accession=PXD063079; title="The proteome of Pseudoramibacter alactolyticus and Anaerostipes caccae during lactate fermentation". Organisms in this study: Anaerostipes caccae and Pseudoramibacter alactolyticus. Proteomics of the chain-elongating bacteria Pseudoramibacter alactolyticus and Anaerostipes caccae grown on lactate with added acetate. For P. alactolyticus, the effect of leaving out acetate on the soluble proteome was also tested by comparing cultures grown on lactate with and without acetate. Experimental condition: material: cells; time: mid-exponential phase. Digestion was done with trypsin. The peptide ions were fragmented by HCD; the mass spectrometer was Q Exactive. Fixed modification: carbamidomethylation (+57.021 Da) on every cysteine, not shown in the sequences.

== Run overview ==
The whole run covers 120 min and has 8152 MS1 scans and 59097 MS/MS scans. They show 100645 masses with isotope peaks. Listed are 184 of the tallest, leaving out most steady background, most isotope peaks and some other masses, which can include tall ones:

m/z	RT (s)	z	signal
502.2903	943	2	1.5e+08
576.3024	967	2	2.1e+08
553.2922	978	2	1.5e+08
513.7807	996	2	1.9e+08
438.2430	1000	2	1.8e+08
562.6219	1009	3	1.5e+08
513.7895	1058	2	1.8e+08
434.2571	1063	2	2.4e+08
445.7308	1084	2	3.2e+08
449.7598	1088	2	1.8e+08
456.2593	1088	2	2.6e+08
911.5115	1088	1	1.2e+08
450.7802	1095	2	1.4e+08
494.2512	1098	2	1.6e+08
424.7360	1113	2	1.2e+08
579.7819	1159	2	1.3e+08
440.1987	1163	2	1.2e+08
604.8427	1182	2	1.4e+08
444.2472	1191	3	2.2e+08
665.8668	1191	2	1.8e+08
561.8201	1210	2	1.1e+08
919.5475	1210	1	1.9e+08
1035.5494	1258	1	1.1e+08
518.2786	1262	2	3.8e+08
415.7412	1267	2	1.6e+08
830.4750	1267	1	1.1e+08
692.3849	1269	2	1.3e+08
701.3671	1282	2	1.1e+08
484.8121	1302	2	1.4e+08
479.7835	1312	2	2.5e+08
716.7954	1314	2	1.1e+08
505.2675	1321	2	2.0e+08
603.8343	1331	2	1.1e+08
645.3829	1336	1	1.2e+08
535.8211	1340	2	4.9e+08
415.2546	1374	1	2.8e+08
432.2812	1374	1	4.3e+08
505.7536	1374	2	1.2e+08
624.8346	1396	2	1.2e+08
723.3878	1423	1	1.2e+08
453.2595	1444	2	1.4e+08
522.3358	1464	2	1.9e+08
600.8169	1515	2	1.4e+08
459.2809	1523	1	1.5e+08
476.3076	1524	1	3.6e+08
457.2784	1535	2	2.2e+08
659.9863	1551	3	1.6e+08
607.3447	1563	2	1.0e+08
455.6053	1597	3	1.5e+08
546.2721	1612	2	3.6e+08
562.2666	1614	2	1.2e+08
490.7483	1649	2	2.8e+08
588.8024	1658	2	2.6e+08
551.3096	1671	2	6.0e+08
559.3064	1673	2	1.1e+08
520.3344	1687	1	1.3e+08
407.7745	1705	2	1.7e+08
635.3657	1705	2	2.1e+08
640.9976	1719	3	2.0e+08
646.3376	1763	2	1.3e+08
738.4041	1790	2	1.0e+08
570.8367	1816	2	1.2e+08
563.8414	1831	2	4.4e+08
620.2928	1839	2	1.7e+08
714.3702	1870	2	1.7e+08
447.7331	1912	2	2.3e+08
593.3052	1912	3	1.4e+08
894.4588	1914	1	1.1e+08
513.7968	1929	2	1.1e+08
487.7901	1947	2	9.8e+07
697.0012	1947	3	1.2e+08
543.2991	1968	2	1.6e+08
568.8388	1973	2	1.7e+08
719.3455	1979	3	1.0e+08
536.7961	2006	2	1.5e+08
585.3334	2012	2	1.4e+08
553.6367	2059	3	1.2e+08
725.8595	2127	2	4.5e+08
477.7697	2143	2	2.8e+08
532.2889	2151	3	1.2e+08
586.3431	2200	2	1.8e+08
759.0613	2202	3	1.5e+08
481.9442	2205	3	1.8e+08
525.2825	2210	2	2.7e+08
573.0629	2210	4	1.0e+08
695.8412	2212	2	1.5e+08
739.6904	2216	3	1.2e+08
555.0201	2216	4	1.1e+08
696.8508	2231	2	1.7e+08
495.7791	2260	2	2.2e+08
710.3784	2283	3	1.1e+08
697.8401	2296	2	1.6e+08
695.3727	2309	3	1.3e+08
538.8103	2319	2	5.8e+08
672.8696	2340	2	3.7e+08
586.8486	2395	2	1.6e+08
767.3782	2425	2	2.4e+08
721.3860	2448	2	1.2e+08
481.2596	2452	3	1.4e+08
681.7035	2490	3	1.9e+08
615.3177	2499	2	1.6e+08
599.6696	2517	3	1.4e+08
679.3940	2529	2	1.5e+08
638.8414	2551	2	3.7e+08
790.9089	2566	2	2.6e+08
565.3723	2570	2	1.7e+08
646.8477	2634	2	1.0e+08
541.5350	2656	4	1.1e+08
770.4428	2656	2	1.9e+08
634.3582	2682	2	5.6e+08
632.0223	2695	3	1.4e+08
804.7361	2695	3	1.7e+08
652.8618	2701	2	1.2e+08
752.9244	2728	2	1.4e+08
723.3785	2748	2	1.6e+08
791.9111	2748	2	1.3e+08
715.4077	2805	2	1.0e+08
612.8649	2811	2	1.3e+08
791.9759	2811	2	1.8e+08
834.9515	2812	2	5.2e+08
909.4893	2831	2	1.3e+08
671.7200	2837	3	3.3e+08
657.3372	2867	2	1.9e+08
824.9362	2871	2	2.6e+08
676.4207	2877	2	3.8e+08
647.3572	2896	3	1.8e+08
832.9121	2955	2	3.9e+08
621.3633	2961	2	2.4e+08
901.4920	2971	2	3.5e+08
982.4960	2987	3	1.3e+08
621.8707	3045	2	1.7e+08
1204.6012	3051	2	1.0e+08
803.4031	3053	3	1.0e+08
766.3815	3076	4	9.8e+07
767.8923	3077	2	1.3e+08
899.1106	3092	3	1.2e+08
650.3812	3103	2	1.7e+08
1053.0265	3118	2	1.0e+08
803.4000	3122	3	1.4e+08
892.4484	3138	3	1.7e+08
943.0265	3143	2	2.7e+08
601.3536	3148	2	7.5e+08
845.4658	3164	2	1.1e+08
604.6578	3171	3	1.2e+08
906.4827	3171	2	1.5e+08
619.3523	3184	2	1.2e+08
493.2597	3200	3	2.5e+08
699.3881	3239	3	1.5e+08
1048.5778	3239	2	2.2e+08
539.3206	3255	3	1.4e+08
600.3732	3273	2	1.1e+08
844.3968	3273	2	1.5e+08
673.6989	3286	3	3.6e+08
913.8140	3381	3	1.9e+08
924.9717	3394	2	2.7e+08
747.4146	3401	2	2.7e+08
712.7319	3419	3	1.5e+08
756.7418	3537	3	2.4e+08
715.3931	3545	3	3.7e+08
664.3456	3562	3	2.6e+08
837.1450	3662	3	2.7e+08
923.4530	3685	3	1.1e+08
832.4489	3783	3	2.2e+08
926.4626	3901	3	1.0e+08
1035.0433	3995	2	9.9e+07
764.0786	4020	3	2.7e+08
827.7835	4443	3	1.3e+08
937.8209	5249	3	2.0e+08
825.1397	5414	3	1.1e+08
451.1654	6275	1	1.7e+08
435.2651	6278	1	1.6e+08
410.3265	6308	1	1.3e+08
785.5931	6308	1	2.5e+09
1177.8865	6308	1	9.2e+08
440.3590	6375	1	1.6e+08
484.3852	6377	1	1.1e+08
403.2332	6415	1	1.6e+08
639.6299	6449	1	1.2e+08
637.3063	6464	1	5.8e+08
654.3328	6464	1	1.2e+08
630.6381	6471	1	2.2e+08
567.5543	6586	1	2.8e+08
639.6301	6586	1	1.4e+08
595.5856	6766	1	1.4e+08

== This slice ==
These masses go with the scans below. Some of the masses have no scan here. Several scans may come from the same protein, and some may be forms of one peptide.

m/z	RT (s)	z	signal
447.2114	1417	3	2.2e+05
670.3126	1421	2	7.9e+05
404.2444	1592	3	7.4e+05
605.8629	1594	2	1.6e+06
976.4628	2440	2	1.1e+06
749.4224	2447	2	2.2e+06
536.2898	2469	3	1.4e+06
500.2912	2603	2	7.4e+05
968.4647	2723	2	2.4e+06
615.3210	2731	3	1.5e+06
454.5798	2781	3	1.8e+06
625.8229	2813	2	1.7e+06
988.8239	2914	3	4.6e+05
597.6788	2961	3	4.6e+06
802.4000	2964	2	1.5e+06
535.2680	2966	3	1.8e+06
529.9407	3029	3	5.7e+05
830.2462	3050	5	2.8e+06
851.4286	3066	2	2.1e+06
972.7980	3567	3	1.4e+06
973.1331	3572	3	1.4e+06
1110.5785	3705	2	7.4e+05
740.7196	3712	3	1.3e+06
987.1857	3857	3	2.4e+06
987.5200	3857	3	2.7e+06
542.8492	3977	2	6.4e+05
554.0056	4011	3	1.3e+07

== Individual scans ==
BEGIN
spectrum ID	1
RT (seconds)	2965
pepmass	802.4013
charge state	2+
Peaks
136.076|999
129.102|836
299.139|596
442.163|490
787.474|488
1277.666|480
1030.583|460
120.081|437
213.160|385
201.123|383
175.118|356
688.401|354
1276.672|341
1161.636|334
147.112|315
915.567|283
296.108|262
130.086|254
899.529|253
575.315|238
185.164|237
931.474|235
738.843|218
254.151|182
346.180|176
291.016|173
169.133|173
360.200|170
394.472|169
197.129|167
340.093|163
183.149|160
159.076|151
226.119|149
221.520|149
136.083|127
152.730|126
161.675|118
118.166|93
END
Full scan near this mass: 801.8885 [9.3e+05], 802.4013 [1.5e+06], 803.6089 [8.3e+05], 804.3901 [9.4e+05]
Identified fragments:
m/z 136.076: imm(Y)
m/z 159.076: int SA
m/z 175.118: y1
m/z 185.164: int VI-CO
m/z 213.160: int VI
m/z 299.139: a2
m/z 442.163: b3
m/z 575.315: y5
m/z 688.401: y6
m/z 787.474: y7
m/z 915.567: y8
m/z 1030.583: y9
m/z 1161.636: y10
m/z 1276.672: y11
m/z 1277.666: y11 isotope
Call: YYDMDKVIESALR selected as M+1 (almost certain)

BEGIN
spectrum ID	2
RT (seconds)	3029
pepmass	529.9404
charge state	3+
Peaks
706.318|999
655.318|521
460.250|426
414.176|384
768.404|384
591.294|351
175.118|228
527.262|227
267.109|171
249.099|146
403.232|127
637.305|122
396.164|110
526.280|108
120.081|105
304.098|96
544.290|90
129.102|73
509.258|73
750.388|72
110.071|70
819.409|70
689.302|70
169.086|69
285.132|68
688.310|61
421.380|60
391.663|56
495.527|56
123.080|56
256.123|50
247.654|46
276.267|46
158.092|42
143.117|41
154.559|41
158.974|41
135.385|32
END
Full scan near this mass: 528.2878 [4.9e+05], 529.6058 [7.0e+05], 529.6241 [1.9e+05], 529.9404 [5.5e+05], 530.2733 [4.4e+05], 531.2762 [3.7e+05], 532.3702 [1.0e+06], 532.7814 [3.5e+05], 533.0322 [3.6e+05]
Identified fragments:
m/z 110.071: imm(H)
m/z 120.081: imm(F)
m/z 158.092: y1-NH3
m/z 175.118: y1
m/z 249.099: b2-H2O
m/z 267.109: b2
m/z 285.132: int HF
m/z 304.098: int DMG
m/z 396.164: b3-H2O
m/z 403.232: y3
m/z 414.176: b3
m/z 460.250: y4
m/z 509.258: b4-H2O
m/z 526.280: int HFLQ
m/z 527.262: b4
m/z 591.294: y5
m/z 637.305: b5-H2O
m/z 655.318: b5
m/z 688.310: y6-H2O
m/z 689.302: y6-NH3
m/z 706.318: y6
m/z 750.388: b6-H2O
m/z 768.404: b6
m/z 819.409: y7
Call: EHFLQLIDMGIDR selected as M+1 (almost certain)

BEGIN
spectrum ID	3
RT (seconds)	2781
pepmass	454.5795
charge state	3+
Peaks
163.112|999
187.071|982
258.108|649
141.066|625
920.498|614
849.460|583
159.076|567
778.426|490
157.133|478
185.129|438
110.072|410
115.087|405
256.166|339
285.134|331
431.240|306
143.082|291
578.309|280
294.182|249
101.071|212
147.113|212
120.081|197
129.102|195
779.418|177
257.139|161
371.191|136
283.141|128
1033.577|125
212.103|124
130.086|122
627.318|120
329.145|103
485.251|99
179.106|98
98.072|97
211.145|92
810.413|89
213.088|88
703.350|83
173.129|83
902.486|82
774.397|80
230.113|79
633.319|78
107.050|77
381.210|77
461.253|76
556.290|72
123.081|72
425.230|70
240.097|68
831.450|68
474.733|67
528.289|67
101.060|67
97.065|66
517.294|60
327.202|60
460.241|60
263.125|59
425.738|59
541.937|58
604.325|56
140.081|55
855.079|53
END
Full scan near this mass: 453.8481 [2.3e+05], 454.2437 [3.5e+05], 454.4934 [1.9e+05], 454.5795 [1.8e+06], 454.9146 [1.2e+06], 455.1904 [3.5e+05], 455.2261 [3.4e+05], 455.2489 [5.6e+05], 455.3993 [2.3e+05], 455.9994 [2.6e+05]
Identified fragments:
m/z 110.072: imm(H)
m/z 115.087: int AA-CO
m/z 120.081: imm(F)
m/z 129.102: y1-H2O
m/z 130.086: y1-NH3
m/z 143.082: int AA
m/z 147.113: y1
m/z 157.133: int AL-CO
m/z 159.076: a2
m/z 185.129: int AL
m/z 187.071: b2
m/z 230.113: a3
m/z 240.097: b3-H2O
m/z 256.166: int AAL
m/z 257.139: int FH-CO
m/z 258.108: b3
m/z 285.134: int FH
m/z 294.182: y2
m/z 327.202: int AALA
m/z 329.145: b4
m/z 371.191: int DAAL
m/z 425.230: y7^2+
m/z 431.240: y3
m/z 485.251: int SLFH
m/z 517.294: y9^2+
m/z 578.309: y4
m/z 778.426: y6
m/z 831.450: y7-H2O
m/z 849.460: y7
m/z 902.486: y8-H2O
m/z 920.498: y8
m/z 1033.577: y9
Call: ADAALAASLFHFK (almost certain)

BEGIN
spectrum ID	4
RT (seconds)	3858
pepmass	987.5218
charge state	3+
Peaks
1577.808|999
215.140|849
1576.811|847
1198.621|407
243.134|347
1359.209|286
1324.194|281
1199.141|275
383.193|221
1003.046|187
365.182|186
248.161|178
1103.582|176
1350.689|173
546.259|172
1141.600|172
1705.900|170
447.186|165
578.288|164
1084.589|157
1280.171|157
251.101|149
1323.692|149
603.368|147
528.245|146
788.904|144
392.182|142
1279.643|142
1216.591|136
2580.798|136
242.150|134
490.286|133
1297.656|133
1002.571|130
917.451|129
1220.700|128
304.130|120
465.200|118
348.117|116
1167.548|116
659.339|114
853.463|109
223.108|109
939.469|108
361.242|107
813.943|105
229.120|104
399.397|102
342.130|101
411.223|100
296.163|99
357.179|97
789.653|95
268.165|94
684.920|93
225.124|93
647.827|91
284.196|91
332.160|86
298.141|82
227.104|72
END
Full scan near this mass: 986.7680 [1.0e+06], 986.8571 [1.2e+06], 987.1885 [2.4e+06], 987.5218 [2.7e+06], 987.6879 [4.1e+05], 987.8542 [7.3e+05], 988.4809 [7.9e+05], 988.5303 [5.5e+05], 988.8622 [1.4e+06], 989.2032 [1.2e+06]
Identified fragments:
m/z 215.140: a2
m/z 225.124: b2-H2O
m/z 243.134: b2
m/z 248.161: y2
m/z 296.163: b3-H2O
m/z 361.242: y3
m/z 383.193: b4-H2O
m/z 392.182: int YID
m/z 465.200: int DYSV
m/z 490.286: y4
m/z 546.259: b5-H2O
m/z 603.368: y5
m/z 659.339: b6-H2O
m/z 788.904: y13^2+
m/z 1084.589: y9-H2O
m/z 1141.600: y19^2+
m/z 1279.643: y21^2+
m/z 1350.689: y11
m/z 1576.811: y13
m/z 1577.808: y13 isotope
Call: ELASYIDYSVLKPEFTEEQIIELTK selected as M+2 (more likely than not); ELASYIDYSVLKPEFTEEQ[Deamidated]IIELTK selected as M+1 (less likely)

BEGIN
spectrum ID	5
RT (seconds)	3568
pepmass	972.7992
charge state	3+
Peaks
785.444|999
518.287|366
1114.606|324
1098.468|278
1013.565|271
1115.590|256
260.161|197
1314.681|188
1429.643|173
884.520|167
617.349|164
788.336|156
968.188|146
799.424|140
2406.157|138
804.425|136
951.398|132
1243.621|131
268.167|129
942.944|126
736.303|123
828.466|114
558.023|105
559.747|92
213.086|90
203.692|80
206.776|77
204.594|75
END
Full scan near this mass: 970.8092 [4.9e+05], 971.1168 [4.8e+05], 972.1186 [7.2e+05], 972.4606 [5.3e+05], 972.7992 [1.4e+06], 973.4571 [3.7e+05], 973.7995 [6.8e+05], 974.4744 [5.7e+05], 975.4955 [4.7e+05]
Identified fragments:
m/z 268.167: int VPA
m/z 518.287: y4
m/z 617.349: y5
m/z 785.444: y7
m/z 788.336: b6
m/z 884.520: y8
m/z 951.398: b7
m/z 1013.565: y9
m/z 1098.468: b8
m/z 1114.606: y10
m/z 1314.681: y12
Call: M[Oxidation]KEGYYYFIQFDAETEVPAVLEEK selected as M+1 (highly likely)

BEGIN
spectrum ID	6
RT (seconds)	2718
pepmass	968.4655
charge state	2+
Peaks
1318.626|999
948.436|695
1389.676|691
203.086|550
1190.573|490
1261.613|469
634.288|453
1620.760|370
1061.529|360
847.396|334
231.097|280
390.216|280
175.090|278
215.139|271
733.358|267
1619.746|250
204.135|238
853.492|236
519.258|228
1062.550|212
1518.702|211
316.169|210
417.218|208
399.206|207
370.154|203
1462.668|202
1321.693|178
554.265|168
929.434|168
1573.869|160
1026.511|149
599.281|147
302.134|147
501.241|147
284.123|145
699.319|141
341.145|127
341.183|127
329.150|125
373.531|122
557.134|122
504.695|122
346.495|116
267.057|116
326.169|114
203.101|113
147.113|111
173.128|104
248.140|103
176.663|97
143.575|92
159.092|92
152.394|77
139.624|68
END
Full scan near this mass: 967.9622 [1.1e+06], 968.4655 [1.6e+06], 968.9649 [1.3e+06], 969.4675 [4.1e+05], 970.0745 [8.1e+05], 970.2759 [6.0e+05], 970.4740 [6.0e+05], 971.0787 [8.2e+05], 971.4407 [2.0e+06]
Identified fragments:
m/z 147.113: y1
m/z 159.092: imm(W)
m/z 175.090: a2
m/z 203.086: b2
m/z 203.101: int TE-CO
m/z 204.135: y2
m/z 215.139: int IT
m/z 231.097: int TE
m/z 284.123: int TEA-H2O
m/z 302.134: int TEA
m/z 316.169: b3
m/z 390.216: y3
m/z 399.206: b4-H2O
m/z 417.218: b4
m/z 501.241: y4-H2O
m/z 519.258: y4
m/z 599.281: b6-H2O
m/z 634.288: y5
m/z 733.358: y6
m/z 847.396: y7
m/z 948.436: y8
m/z 1061.529: y9
m/z 1190.573: y10
m/z 1261.613: y11
m/z 1318.626: y12
m/z 1389.676: y13
m/z 1518.702: y14
m/z 1619.746: y15
m/z 1620.760: y15 isotope
Call: AMITEAGAEITNVDEWGK selected as M+1 (almost certain)

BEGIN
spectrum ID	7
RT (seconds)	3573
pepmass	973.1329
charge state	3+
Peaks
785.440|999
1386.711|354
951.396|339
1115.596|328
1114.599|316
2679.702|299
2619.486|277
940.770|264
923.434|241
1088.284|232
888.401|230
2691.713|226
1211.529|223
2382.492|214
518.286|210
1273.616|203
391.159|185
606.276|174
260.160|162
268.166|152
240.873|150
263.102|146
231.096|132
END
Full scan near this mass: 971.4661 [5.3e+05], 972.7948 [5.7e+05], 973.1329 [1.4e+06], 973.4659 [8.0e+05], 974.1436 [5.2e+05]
Identified fragments:
m/z 268.166: int VPA
m/z 391.159: int QFD
m/z 518.286: y4
m/z 606.276: b9^2+
m/z 785.440: y7
m/z 951.396: b7
m/z 1114.599: y10
m/z 1115.596: y10 isotope
m/z 1211.529: b9
Call: M[Oxidation]KEGYYYFIQFDAETEVPAVLEEK selected as M+2 (about even)

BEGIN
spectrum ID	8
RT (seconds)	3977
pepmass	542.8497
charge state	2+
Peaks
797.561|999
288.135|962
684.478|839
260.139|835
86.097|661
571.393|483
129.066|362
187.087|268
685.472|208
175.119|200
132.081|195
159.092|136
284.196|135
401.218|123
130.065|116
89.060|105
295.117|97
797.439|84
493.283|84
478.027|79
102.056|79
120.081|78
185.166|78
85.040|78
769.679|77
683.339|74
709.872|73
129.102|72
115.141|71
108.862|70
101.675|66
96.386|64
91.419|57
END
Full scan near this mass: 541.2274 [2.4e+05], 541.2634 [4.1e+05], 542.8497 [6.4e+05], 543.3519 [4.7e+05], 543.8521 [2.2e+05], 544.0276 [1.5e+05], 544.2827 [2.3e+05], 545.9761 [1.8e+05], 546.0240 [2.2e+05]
Identified fragments:
m/z 86.097: imm(L/I)
m/z 159.092: imm(W)
m/z 175.119: y1
m/z 260.139: a2
m/z 284.196: int ILG
m/z 288.135: b2
m/z 401.218: b3
m/z 571.393: y5
m/z 684.478: y6
m/z 797.561: y7
Call: TWILGILLR (almost certain)

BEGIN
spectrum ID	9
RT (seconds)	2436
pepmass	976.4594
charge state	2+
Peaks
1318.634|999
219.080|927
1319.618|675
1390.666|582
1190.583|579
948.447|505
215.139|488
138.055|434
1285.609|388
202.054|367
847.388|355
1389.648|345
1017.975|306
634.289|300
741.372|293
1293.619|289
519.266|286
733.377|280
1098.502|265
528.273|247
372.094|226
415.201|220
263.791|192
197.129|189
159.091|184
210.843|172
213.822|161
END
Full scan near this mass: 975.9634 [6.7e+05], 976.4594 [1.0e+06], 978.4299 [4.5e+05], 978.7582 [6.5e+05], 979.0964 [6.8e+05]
Identified fragments:
m/z 159.091: imm(W)
m/z 197.129: int IT-H2O
m/z 215.139: int IT
m/z 219.080: b2
m/z 415.201: b4-H2O
m/z 519.266: y4
m/z 634.289: y5
m/z 847.388: y7
m/z 948.447: y8
m/z 1190.583: y10
m/z 1318.634: y12
m/z 1389.648: y13
Call: AM[Oxidation]ITEAGAEITNVDEWGK selected as M+1 (highly likely)

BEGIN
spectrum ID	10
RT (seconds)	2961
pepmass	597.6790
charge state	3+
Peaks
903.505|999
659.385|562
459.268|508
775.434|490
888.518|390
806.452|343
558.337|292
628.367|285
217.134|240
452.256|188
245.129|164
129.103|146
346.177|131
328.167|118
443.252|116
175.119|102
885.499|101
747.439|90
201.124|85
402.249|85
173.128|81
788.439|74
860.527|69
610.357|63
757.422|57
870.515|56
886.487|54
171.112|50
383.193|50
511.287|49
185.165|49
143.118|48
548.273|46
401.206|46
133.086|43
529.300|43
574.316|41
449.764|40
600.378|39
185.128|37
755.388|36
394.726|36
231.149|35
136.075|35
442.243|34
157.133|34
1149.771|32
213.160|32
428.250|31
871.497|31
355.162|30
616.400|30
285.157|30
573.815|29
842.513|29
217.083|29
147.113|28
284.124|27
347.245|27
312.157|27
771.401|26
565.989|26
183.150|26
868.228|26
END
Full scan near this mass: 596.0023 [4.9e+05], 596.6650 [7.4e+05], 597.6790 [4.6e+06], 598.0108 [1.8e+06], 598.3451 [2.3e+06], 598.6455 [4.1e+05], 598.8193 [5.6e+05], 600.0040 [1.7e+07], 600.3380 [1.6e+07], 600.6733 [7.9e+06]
Identified fragments:
m/z 143.118: int VA-CO
m/z 171.112: int VA
m/z 173.128: int TV-CO
m/z 175.119: y1
m/z 201.124: int TV
m/z 217.134: int PF-CO
m/z 245.129: int PF
m/z 285.157: int GGGI
m/z 328.167: int PFT-H2O
m/z 346.177: int PFT
m/z 394.726: y8-H2O^2+
m/z 401.206: int VAET
m/z 402.249: y4
m/z 428.250: b4
m/z 442.243: y5-NH3
m/z 443.252: y9-H2O^2+
m/z 452.256: y9^2+
m/z 459.268: y5
m/z 511.287: b5-H2O
m/z 529.300: b5
m/z 558.337: y6
m/z 573.815: y11-NH3^2+
m/z 574.316: y11-NH3^2+ isotope
m/z 610.357: b6-H2O
m/z 628.367: b6
m/z 659.385: y7
m/z 747.439: a7
m/z 757.422: b7-H2O
m/z 775.434: b7
m/z 788.439: y8-H2O
m/z 806.452: y8
m/z 860.527: a8
m/z 870.515: b8-H2O
m/z 871.497: b8-NH3
m/z 885.499: y9-H2O
m/z 886.487: y9-NH3
m/z 888.518: b8
m/z 903.505: y9
Call: KVAETVFIPFTVGGGIR (almost certain)

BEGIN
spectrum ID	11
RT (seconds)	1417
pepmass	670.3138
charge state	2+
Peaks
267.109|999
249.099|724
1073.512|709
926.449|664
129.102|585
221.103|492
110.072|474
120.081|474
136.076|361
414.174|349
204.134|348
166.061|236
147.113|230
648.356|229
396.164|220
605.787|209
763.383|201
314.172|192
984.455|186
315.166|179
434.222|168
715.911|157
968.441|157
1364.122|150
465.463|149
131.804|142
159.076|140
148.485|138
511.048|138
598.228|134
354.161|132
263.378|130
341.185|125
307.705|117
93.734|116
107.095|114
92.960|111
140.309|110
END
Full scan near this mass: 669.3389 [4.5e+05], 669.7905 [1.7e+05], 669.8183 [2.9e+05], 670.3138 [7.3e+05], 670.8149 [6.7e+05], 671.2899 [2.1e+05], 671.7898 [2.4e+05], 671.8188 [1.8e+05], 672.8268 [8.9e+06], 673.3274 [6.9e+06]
Identified fragments:
m/z 110.072: imm(H)
m/z 120.081: imm(F)
m/z 129.102: y1-H2O
m/z 136.076: imm(Y)
m/z 147.113: y1
m/z 204.134: y2
m/z 249.099: b2-H2O
m/z 267.109: b2
m/z 315.166: y3-H2O
m/z 396.164: b3-H2O
m/z 414.174: b3
m/z 434.222: y4
m/z 605.787: y10^2+
m/z 648.356: y6
m/z 763.383: y7
m/z 926.449: y8
m/z 1073.512: y9
Call: EHFYDTLTEGK (almost certain)

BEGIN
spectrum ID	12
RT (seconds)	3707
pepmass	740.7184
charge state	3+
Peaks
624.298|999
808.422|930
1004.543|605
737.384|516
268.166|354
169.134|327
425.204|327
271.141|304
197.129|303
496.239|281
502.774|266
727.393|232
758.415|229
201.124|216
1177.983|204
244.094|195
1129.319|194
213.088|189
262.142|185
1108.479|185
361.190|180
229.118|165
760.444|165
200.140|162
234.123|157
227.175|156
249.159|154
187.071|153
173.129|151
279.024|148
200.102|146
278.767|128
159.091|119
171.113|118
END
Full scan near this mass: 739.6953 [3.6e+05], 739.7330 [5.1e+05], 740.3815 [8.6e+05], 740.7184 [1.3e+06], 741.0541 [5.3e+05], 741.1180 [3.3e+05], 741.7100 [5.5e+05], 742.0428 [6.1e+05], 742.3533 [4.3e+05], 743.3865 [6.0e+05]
Identified fragments:
m/z 169.134: int PV-CO
m/z 171.113: int VA
m/z 187.071: int DA
m/z 197.129: int PV
m/z 200.102: int GAA
m/z 201.124: int ID-CO
m/z 213.088: int DP
m/z 227.175: int LI
m/z 229.118: int ID
m/z 244.094: int DAG
m/z 262.142: y2
m/z 268.166: int PVA
m/z 271.141: b3
m/z 361.190: int VNF
m/z 425.204: y3
m/z 496.239: y4
m/z 502.774: y10^2+
m/z 624.298: y6
m/z 737.384: y7
m/z 808.422: y8
m/z 1004.543: y10
Call: GVNFVNLIDAGDPVAIGAAYDK selected as M+1 (highly likely)

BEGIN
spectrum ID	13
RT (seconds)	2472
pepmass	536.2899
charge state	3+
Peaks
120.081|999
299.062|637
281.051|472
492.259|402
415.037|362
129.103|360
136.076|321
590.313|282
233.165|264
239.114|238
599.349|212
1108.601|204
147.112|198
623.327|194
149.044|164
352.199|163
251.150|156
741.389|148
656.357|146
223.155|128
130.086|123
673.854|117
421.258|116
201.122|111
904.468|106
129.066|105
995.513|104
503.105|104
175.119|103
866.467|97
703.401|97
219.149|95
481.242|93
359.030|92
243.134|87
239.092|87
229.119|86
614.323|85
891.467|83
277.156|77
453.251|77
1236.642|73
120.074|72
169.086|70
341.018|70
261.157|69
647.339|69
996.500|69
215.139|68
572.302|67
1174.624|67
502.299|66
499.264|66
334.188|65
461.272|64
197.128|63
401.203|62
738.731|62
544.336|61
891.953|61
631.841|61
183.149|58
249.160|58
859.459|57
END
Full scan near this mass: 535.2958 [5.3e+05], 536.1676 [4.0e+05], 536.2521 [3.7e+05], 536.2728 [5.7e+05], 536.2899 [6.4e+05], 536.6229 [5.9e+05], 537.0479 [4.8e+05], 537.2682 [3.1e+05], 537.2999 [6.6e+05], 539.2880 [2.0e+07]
Identified fragments:
m/z 120.081: imm(F)
m/z 129.103: y1-H2O
m/z 130.086: y1-NH3
m/z 136.076: imm(Y)
m/z 147.112: y1
m/z 233.165: a2
m/z 261.157: b2
m/z 352.199: y6^2+
m/z 461.272: y4
m/z 481.242: int THLE
m/z 499.264: b4
m/z 572.302: y5-H2O
m/z 590.313: y5
m/z 614.323: y10-H2O^2+
m/z 623.327: y10^2+
m/z 673.854: y11^2+
m/z 703.401: y6
m/z 741.389: b6
m/z 866.467: y7
m/z 904.468: b7
m/z 995.513: y8
m/z 1108.601: y9
Call: FITHLEYLENSIK (almost certain)

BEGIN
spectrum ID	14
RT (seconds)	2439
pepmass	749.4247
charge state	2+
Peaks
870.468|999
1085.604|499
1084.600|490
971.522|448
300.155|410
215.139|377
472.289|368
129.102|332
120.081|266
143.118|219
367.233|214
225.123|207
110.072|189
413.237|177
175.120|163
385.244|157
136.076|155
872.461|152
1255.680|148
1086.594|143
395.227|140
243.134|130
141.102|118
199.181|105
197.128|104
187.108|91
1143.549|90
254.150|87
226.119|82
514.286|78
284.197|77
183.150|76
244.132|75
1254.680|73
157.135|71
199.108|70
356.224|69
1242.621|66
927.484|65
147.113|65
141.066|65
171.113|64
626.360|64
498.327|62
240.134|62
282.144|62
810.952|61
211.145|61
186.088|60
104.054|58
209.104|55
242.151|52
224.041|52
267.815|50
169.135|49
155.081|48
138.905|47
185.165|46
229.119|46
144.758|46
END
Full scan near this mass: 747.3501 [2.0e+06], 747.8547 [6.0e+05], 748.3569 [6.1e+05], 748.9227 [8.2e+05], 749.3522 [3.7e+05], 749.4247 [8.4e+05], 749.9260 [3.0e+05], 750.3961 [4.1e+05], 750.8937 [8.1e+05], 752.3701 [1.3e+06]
Identified fragments:
m/z 143.118: int LG-CO
m/z 169.135: int PV-CO
m/z 171.113: int LG
m/z 175.120: y1
m/z 187.108: int SV
m/z 197.128: int PV
m/z 199.108: int TP
m/z 215.139: a2
m/z 225.123: b2-H2O
m/z 243.134: b2
m/z 282.144: b3-H2O
m/z 284.197: int LGI
m/z 300.155: b3
m/z 385.244: a4
m/z 395.227: b4-H2O
m/z 413.237: b4
m/z 472.289: y4
m/z 870.468: y8
m/z 971.522: y9
m/z 1084.600: y10
m/z 1085.604: y10 isotope
m/z 1254.680: y12
m/z 1255.680: y12 isotope
Call: ELGILTPSVDTPVR selected as M+1 (almost certain)

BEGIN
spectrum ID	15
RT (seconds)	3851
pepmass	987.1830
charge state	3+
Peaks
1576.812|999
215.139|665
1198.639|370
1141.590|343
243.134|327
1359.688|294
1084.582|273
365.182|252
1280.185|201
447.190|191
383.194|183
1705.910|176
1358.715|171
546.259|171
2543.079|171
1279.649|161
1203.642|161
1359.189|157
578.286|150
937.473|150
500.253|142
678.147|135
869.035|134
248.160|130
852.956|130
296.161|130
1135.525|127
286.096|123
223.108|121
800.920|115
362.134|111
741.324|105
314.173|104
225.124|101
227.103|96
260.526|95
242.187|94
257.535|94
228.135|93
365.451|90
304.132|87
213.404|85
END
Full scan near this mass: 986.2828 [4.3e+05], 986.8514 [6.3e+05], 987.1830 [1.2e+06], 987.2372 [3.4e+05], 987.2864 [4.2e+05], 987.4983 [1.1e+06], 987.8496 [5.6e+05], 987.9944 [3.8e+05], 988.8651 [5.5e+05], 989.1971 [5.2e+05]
Identified fragments:
m/z 215.139: a2
m/z 225.124: b2-H2O
m/z 227.103: int PE
m/z 242.187: int LK
m/z 243.134: b2
m/z 248.160: y2
m/z 296.161: b3-H2O
m/z 314.173: b3
m/z 383.194: b4-H2O
m/z 546.259: b5-H2O
m/z 852.956: y14^2+
m/z 1084.582: y9-H2O
m/z 1141.590: y19^2+
m/z 1203.642: y10
m/z 1279.649: y21^2+
m/z 1358.715: y23^2+
m/z 1576.812: y13
Call: ELASYIDYSVLKPEFTEEQIIELTK selected as M+1 (highly likely)

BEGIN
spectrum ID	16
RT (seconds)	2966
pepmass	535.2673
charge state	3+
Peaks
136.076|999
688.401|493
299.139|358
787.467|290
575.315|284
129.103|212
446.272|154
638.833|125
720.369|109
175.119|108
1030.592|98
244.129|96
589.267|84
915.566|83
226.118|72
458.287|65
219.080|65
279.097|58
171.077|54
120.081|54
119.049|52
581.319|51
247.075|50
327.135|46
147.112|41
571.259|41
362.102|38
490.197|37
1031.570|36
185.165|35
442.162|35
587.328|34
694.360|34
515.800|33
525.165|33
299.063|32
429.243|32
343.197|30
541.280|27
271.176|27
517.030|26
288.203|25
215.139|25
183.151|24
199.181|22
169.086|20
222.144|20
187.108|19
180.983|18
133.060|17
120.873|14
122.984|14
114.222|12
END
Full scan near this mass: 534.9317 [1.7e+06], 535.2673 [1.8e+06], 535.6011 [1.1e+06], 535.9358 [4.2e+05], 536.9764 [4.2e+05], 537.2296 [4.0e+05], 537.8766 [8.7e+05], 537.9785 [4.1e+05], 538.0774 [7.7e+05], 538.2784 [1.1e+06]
Identified fragments:
m/z 136.076: imm(Y)
m/z 175.119: y1
m/z 219.080: int DM-CO
m/z 244.129: int DK
m/z 247.075: int DM
m/z 271.176: y2-NH3
m/z 279.097: int YD
m/z 288.203: y2
m/z 299.139: a2
m/z 327.135: b2
m/z 343.197: int DKV
m/z 362.102: int DMD
m/z 429.243: y4-NH3
m/z 442.162: b3
m/z 446.272: y4
m/z 458.287: y8^2+
m/z 490.197: int DMDK
m/z 515.800: y9^2+
m/z 525.165: int YDMD
m/z 575.315: y5
m/z 581.319: y10^2+
m/z 638.833: y11^2+
m/z 688.401: y6
m/z 720.369: y12^2+
m/z 787.467: y7
m/z 915.566: y8
m/z 1030.592: y9
Call: YYDMDKVIESALR selected as M+1 (almost certain)

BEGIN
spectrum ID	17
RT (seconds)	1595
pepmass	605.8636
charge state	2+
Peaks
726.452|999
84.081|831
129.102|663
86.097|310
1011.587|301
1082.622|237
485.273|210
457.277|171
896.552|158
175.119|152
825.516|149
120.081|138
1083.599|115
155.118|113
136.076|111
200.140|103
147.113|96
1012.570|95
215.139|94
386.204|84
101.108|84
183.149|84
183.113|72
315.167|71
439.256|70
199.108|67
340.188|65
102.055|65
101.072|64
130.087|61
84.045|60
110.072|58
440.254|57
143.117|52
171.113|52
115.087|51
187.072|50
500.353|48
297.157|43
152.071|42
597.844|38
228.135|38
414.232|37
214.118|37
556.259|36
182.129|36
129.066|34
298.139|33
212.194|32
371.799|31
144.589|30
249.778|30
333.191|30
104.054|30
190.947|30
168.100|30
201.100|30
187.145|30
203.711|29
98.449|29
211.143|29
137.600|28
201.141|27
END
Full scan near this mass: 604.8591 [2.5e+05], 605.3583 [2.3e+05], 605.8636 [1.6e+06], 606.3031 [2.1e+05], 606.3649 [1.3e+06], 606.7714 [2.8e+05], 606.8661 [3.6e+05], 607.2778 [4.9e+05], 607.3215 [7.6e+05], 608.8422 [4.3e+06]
Identified fragments:
m/z 84.045: imm(E-H2O)
m/z 84.081: imm(K-NH3)
m/z 86.097: imm(L/I)
m/z 101.108: a1
m/z 102.055: imm(E)
m/z 143.117: int AV-CO
m/z 171.113: int AV
m/z 175.119: y1
m/z 182.129: b2-H2O
m/z 183.113: b2-NH3
m/z 187.072: int AD
m/z 200.140: b2
m/z 201.141: b2 isotope
m/z 297.157: b3-H2O
m/z 298.139: b3-NH3
m/z 315.167: b3
m/z 340.188: int PEI
m/z 386.204: b4
m/z 439.256: int VPEI
m/z 457.277: a5
m/z 485.273: b5
m/z 500.353: y4
m/z 726.452: y6
m/z 825.516: y7
m/z 896.552: y8
m/z 1011.587: y9
m/z 1082.622: y10
Call: KADAVPEIVIR (almost certain)

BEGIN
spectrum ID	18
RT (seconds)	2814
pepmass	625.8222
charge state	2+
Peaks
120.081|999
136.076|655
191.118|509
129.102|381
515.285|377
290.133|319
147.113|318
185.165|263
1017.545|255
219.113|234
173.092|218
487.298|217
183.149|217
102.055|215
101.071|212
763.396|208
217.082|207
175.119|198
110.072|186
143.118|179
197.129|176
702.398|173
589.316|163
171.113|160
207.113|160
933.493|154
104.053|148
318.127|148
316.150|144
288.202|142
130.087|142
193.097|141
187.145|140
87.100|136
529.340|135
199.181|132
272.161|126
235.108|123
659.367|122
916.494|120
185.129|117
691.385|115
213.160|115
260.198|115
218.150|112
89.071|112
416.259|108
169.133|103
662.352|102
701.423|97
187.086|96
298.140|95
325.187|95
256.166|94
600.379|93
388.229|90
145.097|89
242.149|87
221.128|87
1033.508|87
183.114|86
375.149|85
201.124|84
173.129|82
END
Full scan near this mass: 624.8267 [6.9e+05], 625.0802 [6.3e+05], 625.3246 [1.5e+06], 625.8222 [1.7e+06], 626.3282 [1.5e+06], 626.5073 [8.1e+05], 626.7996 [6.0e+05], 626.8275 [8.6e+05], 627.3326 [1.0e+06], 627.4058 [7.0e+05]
Identified fragments:
m/z 102.055: imm(E)
m/z 104.053: imm(M)
m/z 120.081: imm(F)
m/z 129.102: y1-H2O
m/z 130.087: y1-NH3
m/z 147.113: y1
m/z 201.124: y2-NH3
m/z 218.150: y2
m/z 272.161: int GIT
m/z 290.133: a2
m/z 298.140: int PAE
m/z 318.127: b2
m/z 375.149: b3
m/z 515.285: y5
m/z 662.352: y6
m/z 763.396: y7
Call: MWGITFPAEAK (highly likely)

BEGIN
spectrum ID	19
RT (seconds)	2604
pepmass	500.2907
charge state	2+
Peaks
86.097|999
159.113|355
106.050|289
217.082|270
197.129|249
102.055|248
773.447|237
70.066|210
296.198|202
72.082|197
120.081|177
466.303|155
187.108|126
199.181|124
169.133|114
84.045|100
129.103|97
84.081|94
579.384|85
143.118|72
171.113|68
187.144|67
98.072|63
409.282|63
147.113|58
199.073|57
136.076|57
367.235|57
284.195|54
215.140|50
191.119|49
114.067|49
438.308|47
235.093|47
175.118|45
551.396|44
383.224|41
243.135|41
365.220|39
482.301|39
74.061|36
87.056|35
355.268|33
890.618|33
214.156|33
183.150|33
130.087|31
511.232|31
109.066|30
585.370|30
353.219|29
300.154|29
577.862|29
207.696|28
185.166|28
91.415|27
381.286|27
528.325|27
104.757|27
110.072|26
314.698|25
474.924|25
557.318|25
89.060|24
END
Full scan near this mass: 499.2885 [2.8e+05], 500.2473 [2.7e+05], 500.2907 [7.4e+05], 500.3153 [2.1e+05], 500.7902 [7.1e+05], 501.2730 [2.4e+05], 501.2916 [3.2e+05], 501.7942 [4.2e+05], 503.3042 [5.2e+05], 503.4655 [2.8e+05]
Identified fragments:
m/z 70.066: imm(P)
m/z 72.082: imm(V)
m/z 84.045: imm(E-H2O)
m/z 86.097: imm(L/I)
m/z 102.055: imm(E)
m/z 106.050: y1
m/z 143.118: int LG-CO
m/z 159.113: a2
m/z 169.133: int VP-CO
m/z 171.113: int LG
m/z 187.108: b2
m/z 197.129: int VP
m/z 215.140: int LE-CO
m/z 217.082: y2-H2O
m/z 235.093: y2
m/z 243.135: int LE
m/z 284.195: int LGL
m/z 296.198: int VPV
m/z 300.154: int GLE
m/z 365.220: b4-H2O
m/z 409.282: int PVVL
m/z 466.303: int PVVLG
m/z 482.301: b5
m/z 579.384: int PVVLGL
Call: SVPVVLGLES (more likely than not)

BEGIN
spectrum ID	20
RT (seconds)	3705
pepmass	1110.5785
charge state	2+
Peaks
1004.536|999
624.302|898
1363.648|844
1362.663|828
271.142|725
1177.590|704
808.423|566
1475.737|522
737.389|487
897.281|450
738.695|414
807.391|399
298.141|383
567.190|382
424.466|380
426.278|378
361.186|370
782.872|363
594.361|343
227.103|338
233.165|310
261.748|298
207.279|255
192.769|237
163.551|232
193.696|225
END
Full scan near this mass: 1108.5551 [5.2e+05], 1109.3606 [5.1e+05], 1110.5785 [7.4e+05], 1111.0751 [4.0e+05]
Identified fragments:
m/z 271.142: b3
m/z 361.186: int VNF
m/z 624.302: y6
m/z 737.389: y7
m/z 808.423: y8
m/z 1004.536: y10
m/z 1362.663: y14
m/z 1475.737: y15
Call: GVNFVNLIDAGDPVAIGAAYDK selected as M+1 (highly likely)

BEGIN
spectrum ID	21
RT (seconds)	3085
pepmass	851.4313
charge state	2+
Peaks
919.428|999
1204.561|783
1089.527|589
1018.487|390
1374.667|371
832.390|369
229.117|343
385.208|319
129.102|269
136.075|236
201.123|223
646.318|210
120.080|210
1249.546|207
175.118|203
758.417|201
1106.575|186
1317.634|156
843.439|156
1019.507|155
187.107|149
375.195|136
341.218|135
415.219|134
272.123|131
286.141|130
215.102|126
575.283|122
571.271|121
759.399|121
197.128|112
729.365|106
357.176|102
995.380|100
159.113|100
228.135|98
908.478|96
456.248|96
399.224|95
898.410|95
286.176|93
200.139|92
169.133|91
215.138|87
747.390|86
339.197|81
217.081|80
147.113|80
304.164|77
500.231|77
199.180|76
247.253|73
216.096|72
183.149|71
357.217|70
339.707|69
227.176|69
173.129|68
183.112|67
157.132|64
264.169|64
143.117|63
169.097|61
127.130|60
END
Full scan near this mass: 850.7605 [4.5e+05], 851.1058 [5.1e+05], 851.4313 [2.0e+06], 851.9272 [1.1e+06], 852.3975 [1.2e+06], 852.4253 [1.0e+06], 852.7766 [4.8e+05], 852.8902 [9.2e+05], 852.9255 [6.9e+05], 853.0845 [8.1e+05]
Identified fragments:
m/z 159.113: int VS-CO
m/z 169.097: int VS-H2O
m/z 175.118: y1
m/z 187.107: int VS
m/z 201.123: a2
m/z 215.102: int DV
m/z 229.117: b2
m/z 272.123: int DVG
m/z 286.141: int GLD
m/z 304.164: y2
m/z 357.176: int GLDA
m/z 375.195: y3
m/z 385.208: b4
m/z 399.224: int LDAV
m/z 575.283: y5
m/z 646.318: y6
m/z 832.390: y7
m/z 919.428: y8
m/z 1018.487: y9
m/z 1089.527: y10
m/z 1204.561: y11
m/z 1317.634: y12
m/z 1374.667: y13
Call: IDVGLDAVSWAAEAER (almost certain)

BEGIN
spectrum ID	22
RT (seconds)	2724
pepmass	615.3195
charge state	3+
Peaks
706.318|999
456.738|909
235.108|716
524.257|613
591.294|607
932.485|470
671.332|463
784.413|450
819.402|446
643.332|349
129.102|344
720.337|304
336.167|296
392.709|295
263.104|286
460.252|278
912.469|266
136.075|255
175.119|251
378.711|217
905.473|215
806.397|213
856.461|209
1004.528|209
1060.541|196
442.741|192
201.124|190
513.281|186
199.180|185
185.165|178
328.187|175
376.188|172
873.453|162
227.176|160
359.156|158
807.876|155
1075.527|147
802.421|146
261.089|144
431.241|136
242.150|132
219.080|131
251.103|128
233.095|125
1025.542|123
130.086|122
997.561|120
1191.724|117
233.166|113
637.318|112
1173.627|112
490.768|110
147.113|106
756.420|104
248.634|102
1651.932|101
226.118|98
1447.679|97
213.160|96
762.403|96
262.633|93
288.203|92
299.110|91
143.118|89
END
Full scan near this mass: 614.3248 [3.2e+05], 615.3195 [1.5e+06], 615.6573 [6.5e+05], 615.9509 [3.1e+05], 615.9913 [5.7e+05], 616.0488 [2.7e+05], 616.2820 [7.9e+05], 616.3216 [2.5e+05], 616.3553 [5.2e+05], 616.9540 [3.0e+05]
Identified fragments:
m/z 175.119: y1
m/z 199.180: int LI-CO
m/z 227.176: int LI
m/z 242.150: int LQ
m/z 262.633: b4^2+
m/z 336.167: b5^2+
m/z 392.709: b6^2+
m/z 456.738: b7^2+
m/z 460.252: y4
m/z 513.281: b8^2+
m/z 524.257: b4
m/z 591.294: y5
m/z 643.332: a5
m/z 671.332: b5
m/z 706.318: y6
m/z 756.420: a6
m/z 784.413: b6
m/z 819.402: y7
m/z 912.469: b7
m/z 932.485: y8
m/z 997.561: a8
m/z 1025.542: b8
m/z 1060.541: y9
m/z 1173.627: y10
Call: TREHFLQLIDMGIDR (highly likely)

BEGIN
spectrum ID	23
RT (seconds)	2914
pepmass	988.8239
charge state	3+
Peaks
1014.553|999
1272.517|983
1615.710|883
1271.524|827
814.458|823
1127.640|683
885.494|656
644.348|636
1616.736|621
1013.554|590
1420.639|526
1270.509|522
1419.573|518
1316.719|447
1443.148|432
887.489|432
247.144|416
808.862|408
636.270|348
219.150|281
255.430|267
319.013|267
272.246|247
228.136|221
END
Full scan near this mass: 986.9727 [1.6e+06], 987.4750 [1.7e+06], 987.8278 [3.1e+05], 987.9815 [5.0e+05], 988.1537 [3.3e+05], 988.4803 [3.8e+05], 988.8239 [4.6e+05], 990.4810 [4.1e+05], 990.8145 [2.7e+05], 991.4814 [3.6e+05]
Identified fragments: nothing assigned
Call: unidentified

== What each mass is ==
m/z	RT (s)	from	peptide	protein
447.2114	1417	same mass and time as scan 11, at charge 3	EHFYDTLTEGK	hisF
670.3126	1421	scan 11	EHFYDTLTEGK	hisF
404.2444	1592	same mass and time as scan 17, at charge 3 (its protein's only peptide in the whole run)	KADAVPEIVIR	ABC transporter, ATP-binding protein (B0MA24) (rests on one peptide)
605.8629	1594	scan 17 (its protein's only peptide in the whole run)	KADAVPEIVIR	ABC transporter, ATP-binding protein (B0MA24) (rests on one peptide)
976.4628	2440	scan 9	AM[Oxidation]ITEAGAEITNVDEWGK selected as M+1	rpsF
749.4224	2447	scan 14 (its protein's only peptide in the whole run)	ELGILTPSVDTPVR selected as M+1	ABC transporter, ATP-binding protein (B0MA24) (rests on one peptide)
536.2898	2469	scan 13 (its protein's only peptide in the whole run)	FITHLEYLENSIK	CAT RNA binding domain protein (B0MJA9) (rests on one peptide)
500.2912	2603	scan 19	SVPVVLGLES (uncertain)	deoC, if the peptide is right
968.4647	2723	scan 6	AMITEAGAEITNVDEWGK selected as M+1	rpsF
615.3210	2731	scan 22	TREHFLQLIDMGIDR	deoC
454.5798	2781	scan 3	ADAALAASLFHFK	hisF
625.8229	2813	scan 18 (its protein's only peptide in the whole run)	MWGITFPAEAK	glf (rests on one peptide)
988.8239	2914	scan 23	unlabelled	-
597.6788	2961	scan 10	KVAETVFIPFTVGGGIR	hisF
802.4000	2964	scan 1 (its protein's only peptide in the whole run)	YYDMDKVIESALR selected as M+1	glf (rests on one peptide)
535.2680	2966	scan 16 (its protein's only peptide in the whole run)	YYDMDKVIESALR selected as M+1	glf (rests on one peptide)
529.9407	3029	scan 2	EHFLQLIDMGIDR selected as M+1	deoC
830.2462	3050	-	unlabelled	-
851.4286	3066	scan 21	IDVGLDAVSWAAEAER	hisF
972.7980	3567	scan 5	M[Oxidation]KEGYYYFIQFDAETEVPAVLEEK selected as M+1	rpsF
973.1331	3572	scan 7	M[Oxidation]KEGYYYFIQFDAETEVPAVLEEK selected as M+2 (uncertain)	rpsF, if the peptide is right
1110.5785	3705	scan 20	GVNFVNLIDAGDPVAIGAAYDK selected as M+1	hisF
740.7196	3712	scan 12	GVNFVNLIDAGDPVAIGAAYDK selected as M+1	hisF
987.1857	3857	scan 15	ELASYIDYSVLKPEFTEEQIIELTK selected as M+1	deoC
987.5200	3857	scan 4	ELASYIDYSVLKPEFTEEQIIELTK selected as M+2 (uncertain)	deoC
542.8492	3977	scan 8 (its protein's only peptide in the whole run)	TWILGILLR	rbsK (rests on one peptide)
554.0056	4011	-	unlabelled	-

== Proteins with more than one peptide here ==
- Scans 1, 16 and 18: 2 peptides of UDP-galactopyranose mutase (glf, B0M9V3, Anaerostipes caccae). These scans cover residues 35-45 and 277-289 of its 297 residues.
- Scans 2, 4, 15 and 22: 3 peptides of Deoxyribose-phosphate aldolase (deoC, B0MEI3, Anaerostipes caccae). These scans cover residues 15-39 and 207-221 of its 237 residues. Scan 19 may belong here too.
- Scans 3, 10, 11, 12, 20 and 21: 5 peptides of Imidazole glycerol phosphate synthase subunit HisF (hisF, B0MA09, Anaerostipes caccae). These scans cover residues 20-41, 68-84, 149-164 and 210-233 of its 253 residues.
- Scans 5, 6 and 9: 2 peptides of Small ribosomal subunit protein bS6 (rpsF, B0MFR1, Anaerostipes caccae). These scans cover residues 46-63 and 73-96 of its 113 residues. Scan 7 may belong here too.
- Scans 14 and 17: 2 peptides of ABC transporter, ATP-binding protein (ANACAC_00397, B0MA24, Anaerostipes caccae). These scans cover residues 260-270 and 396-409 of its 524 residues.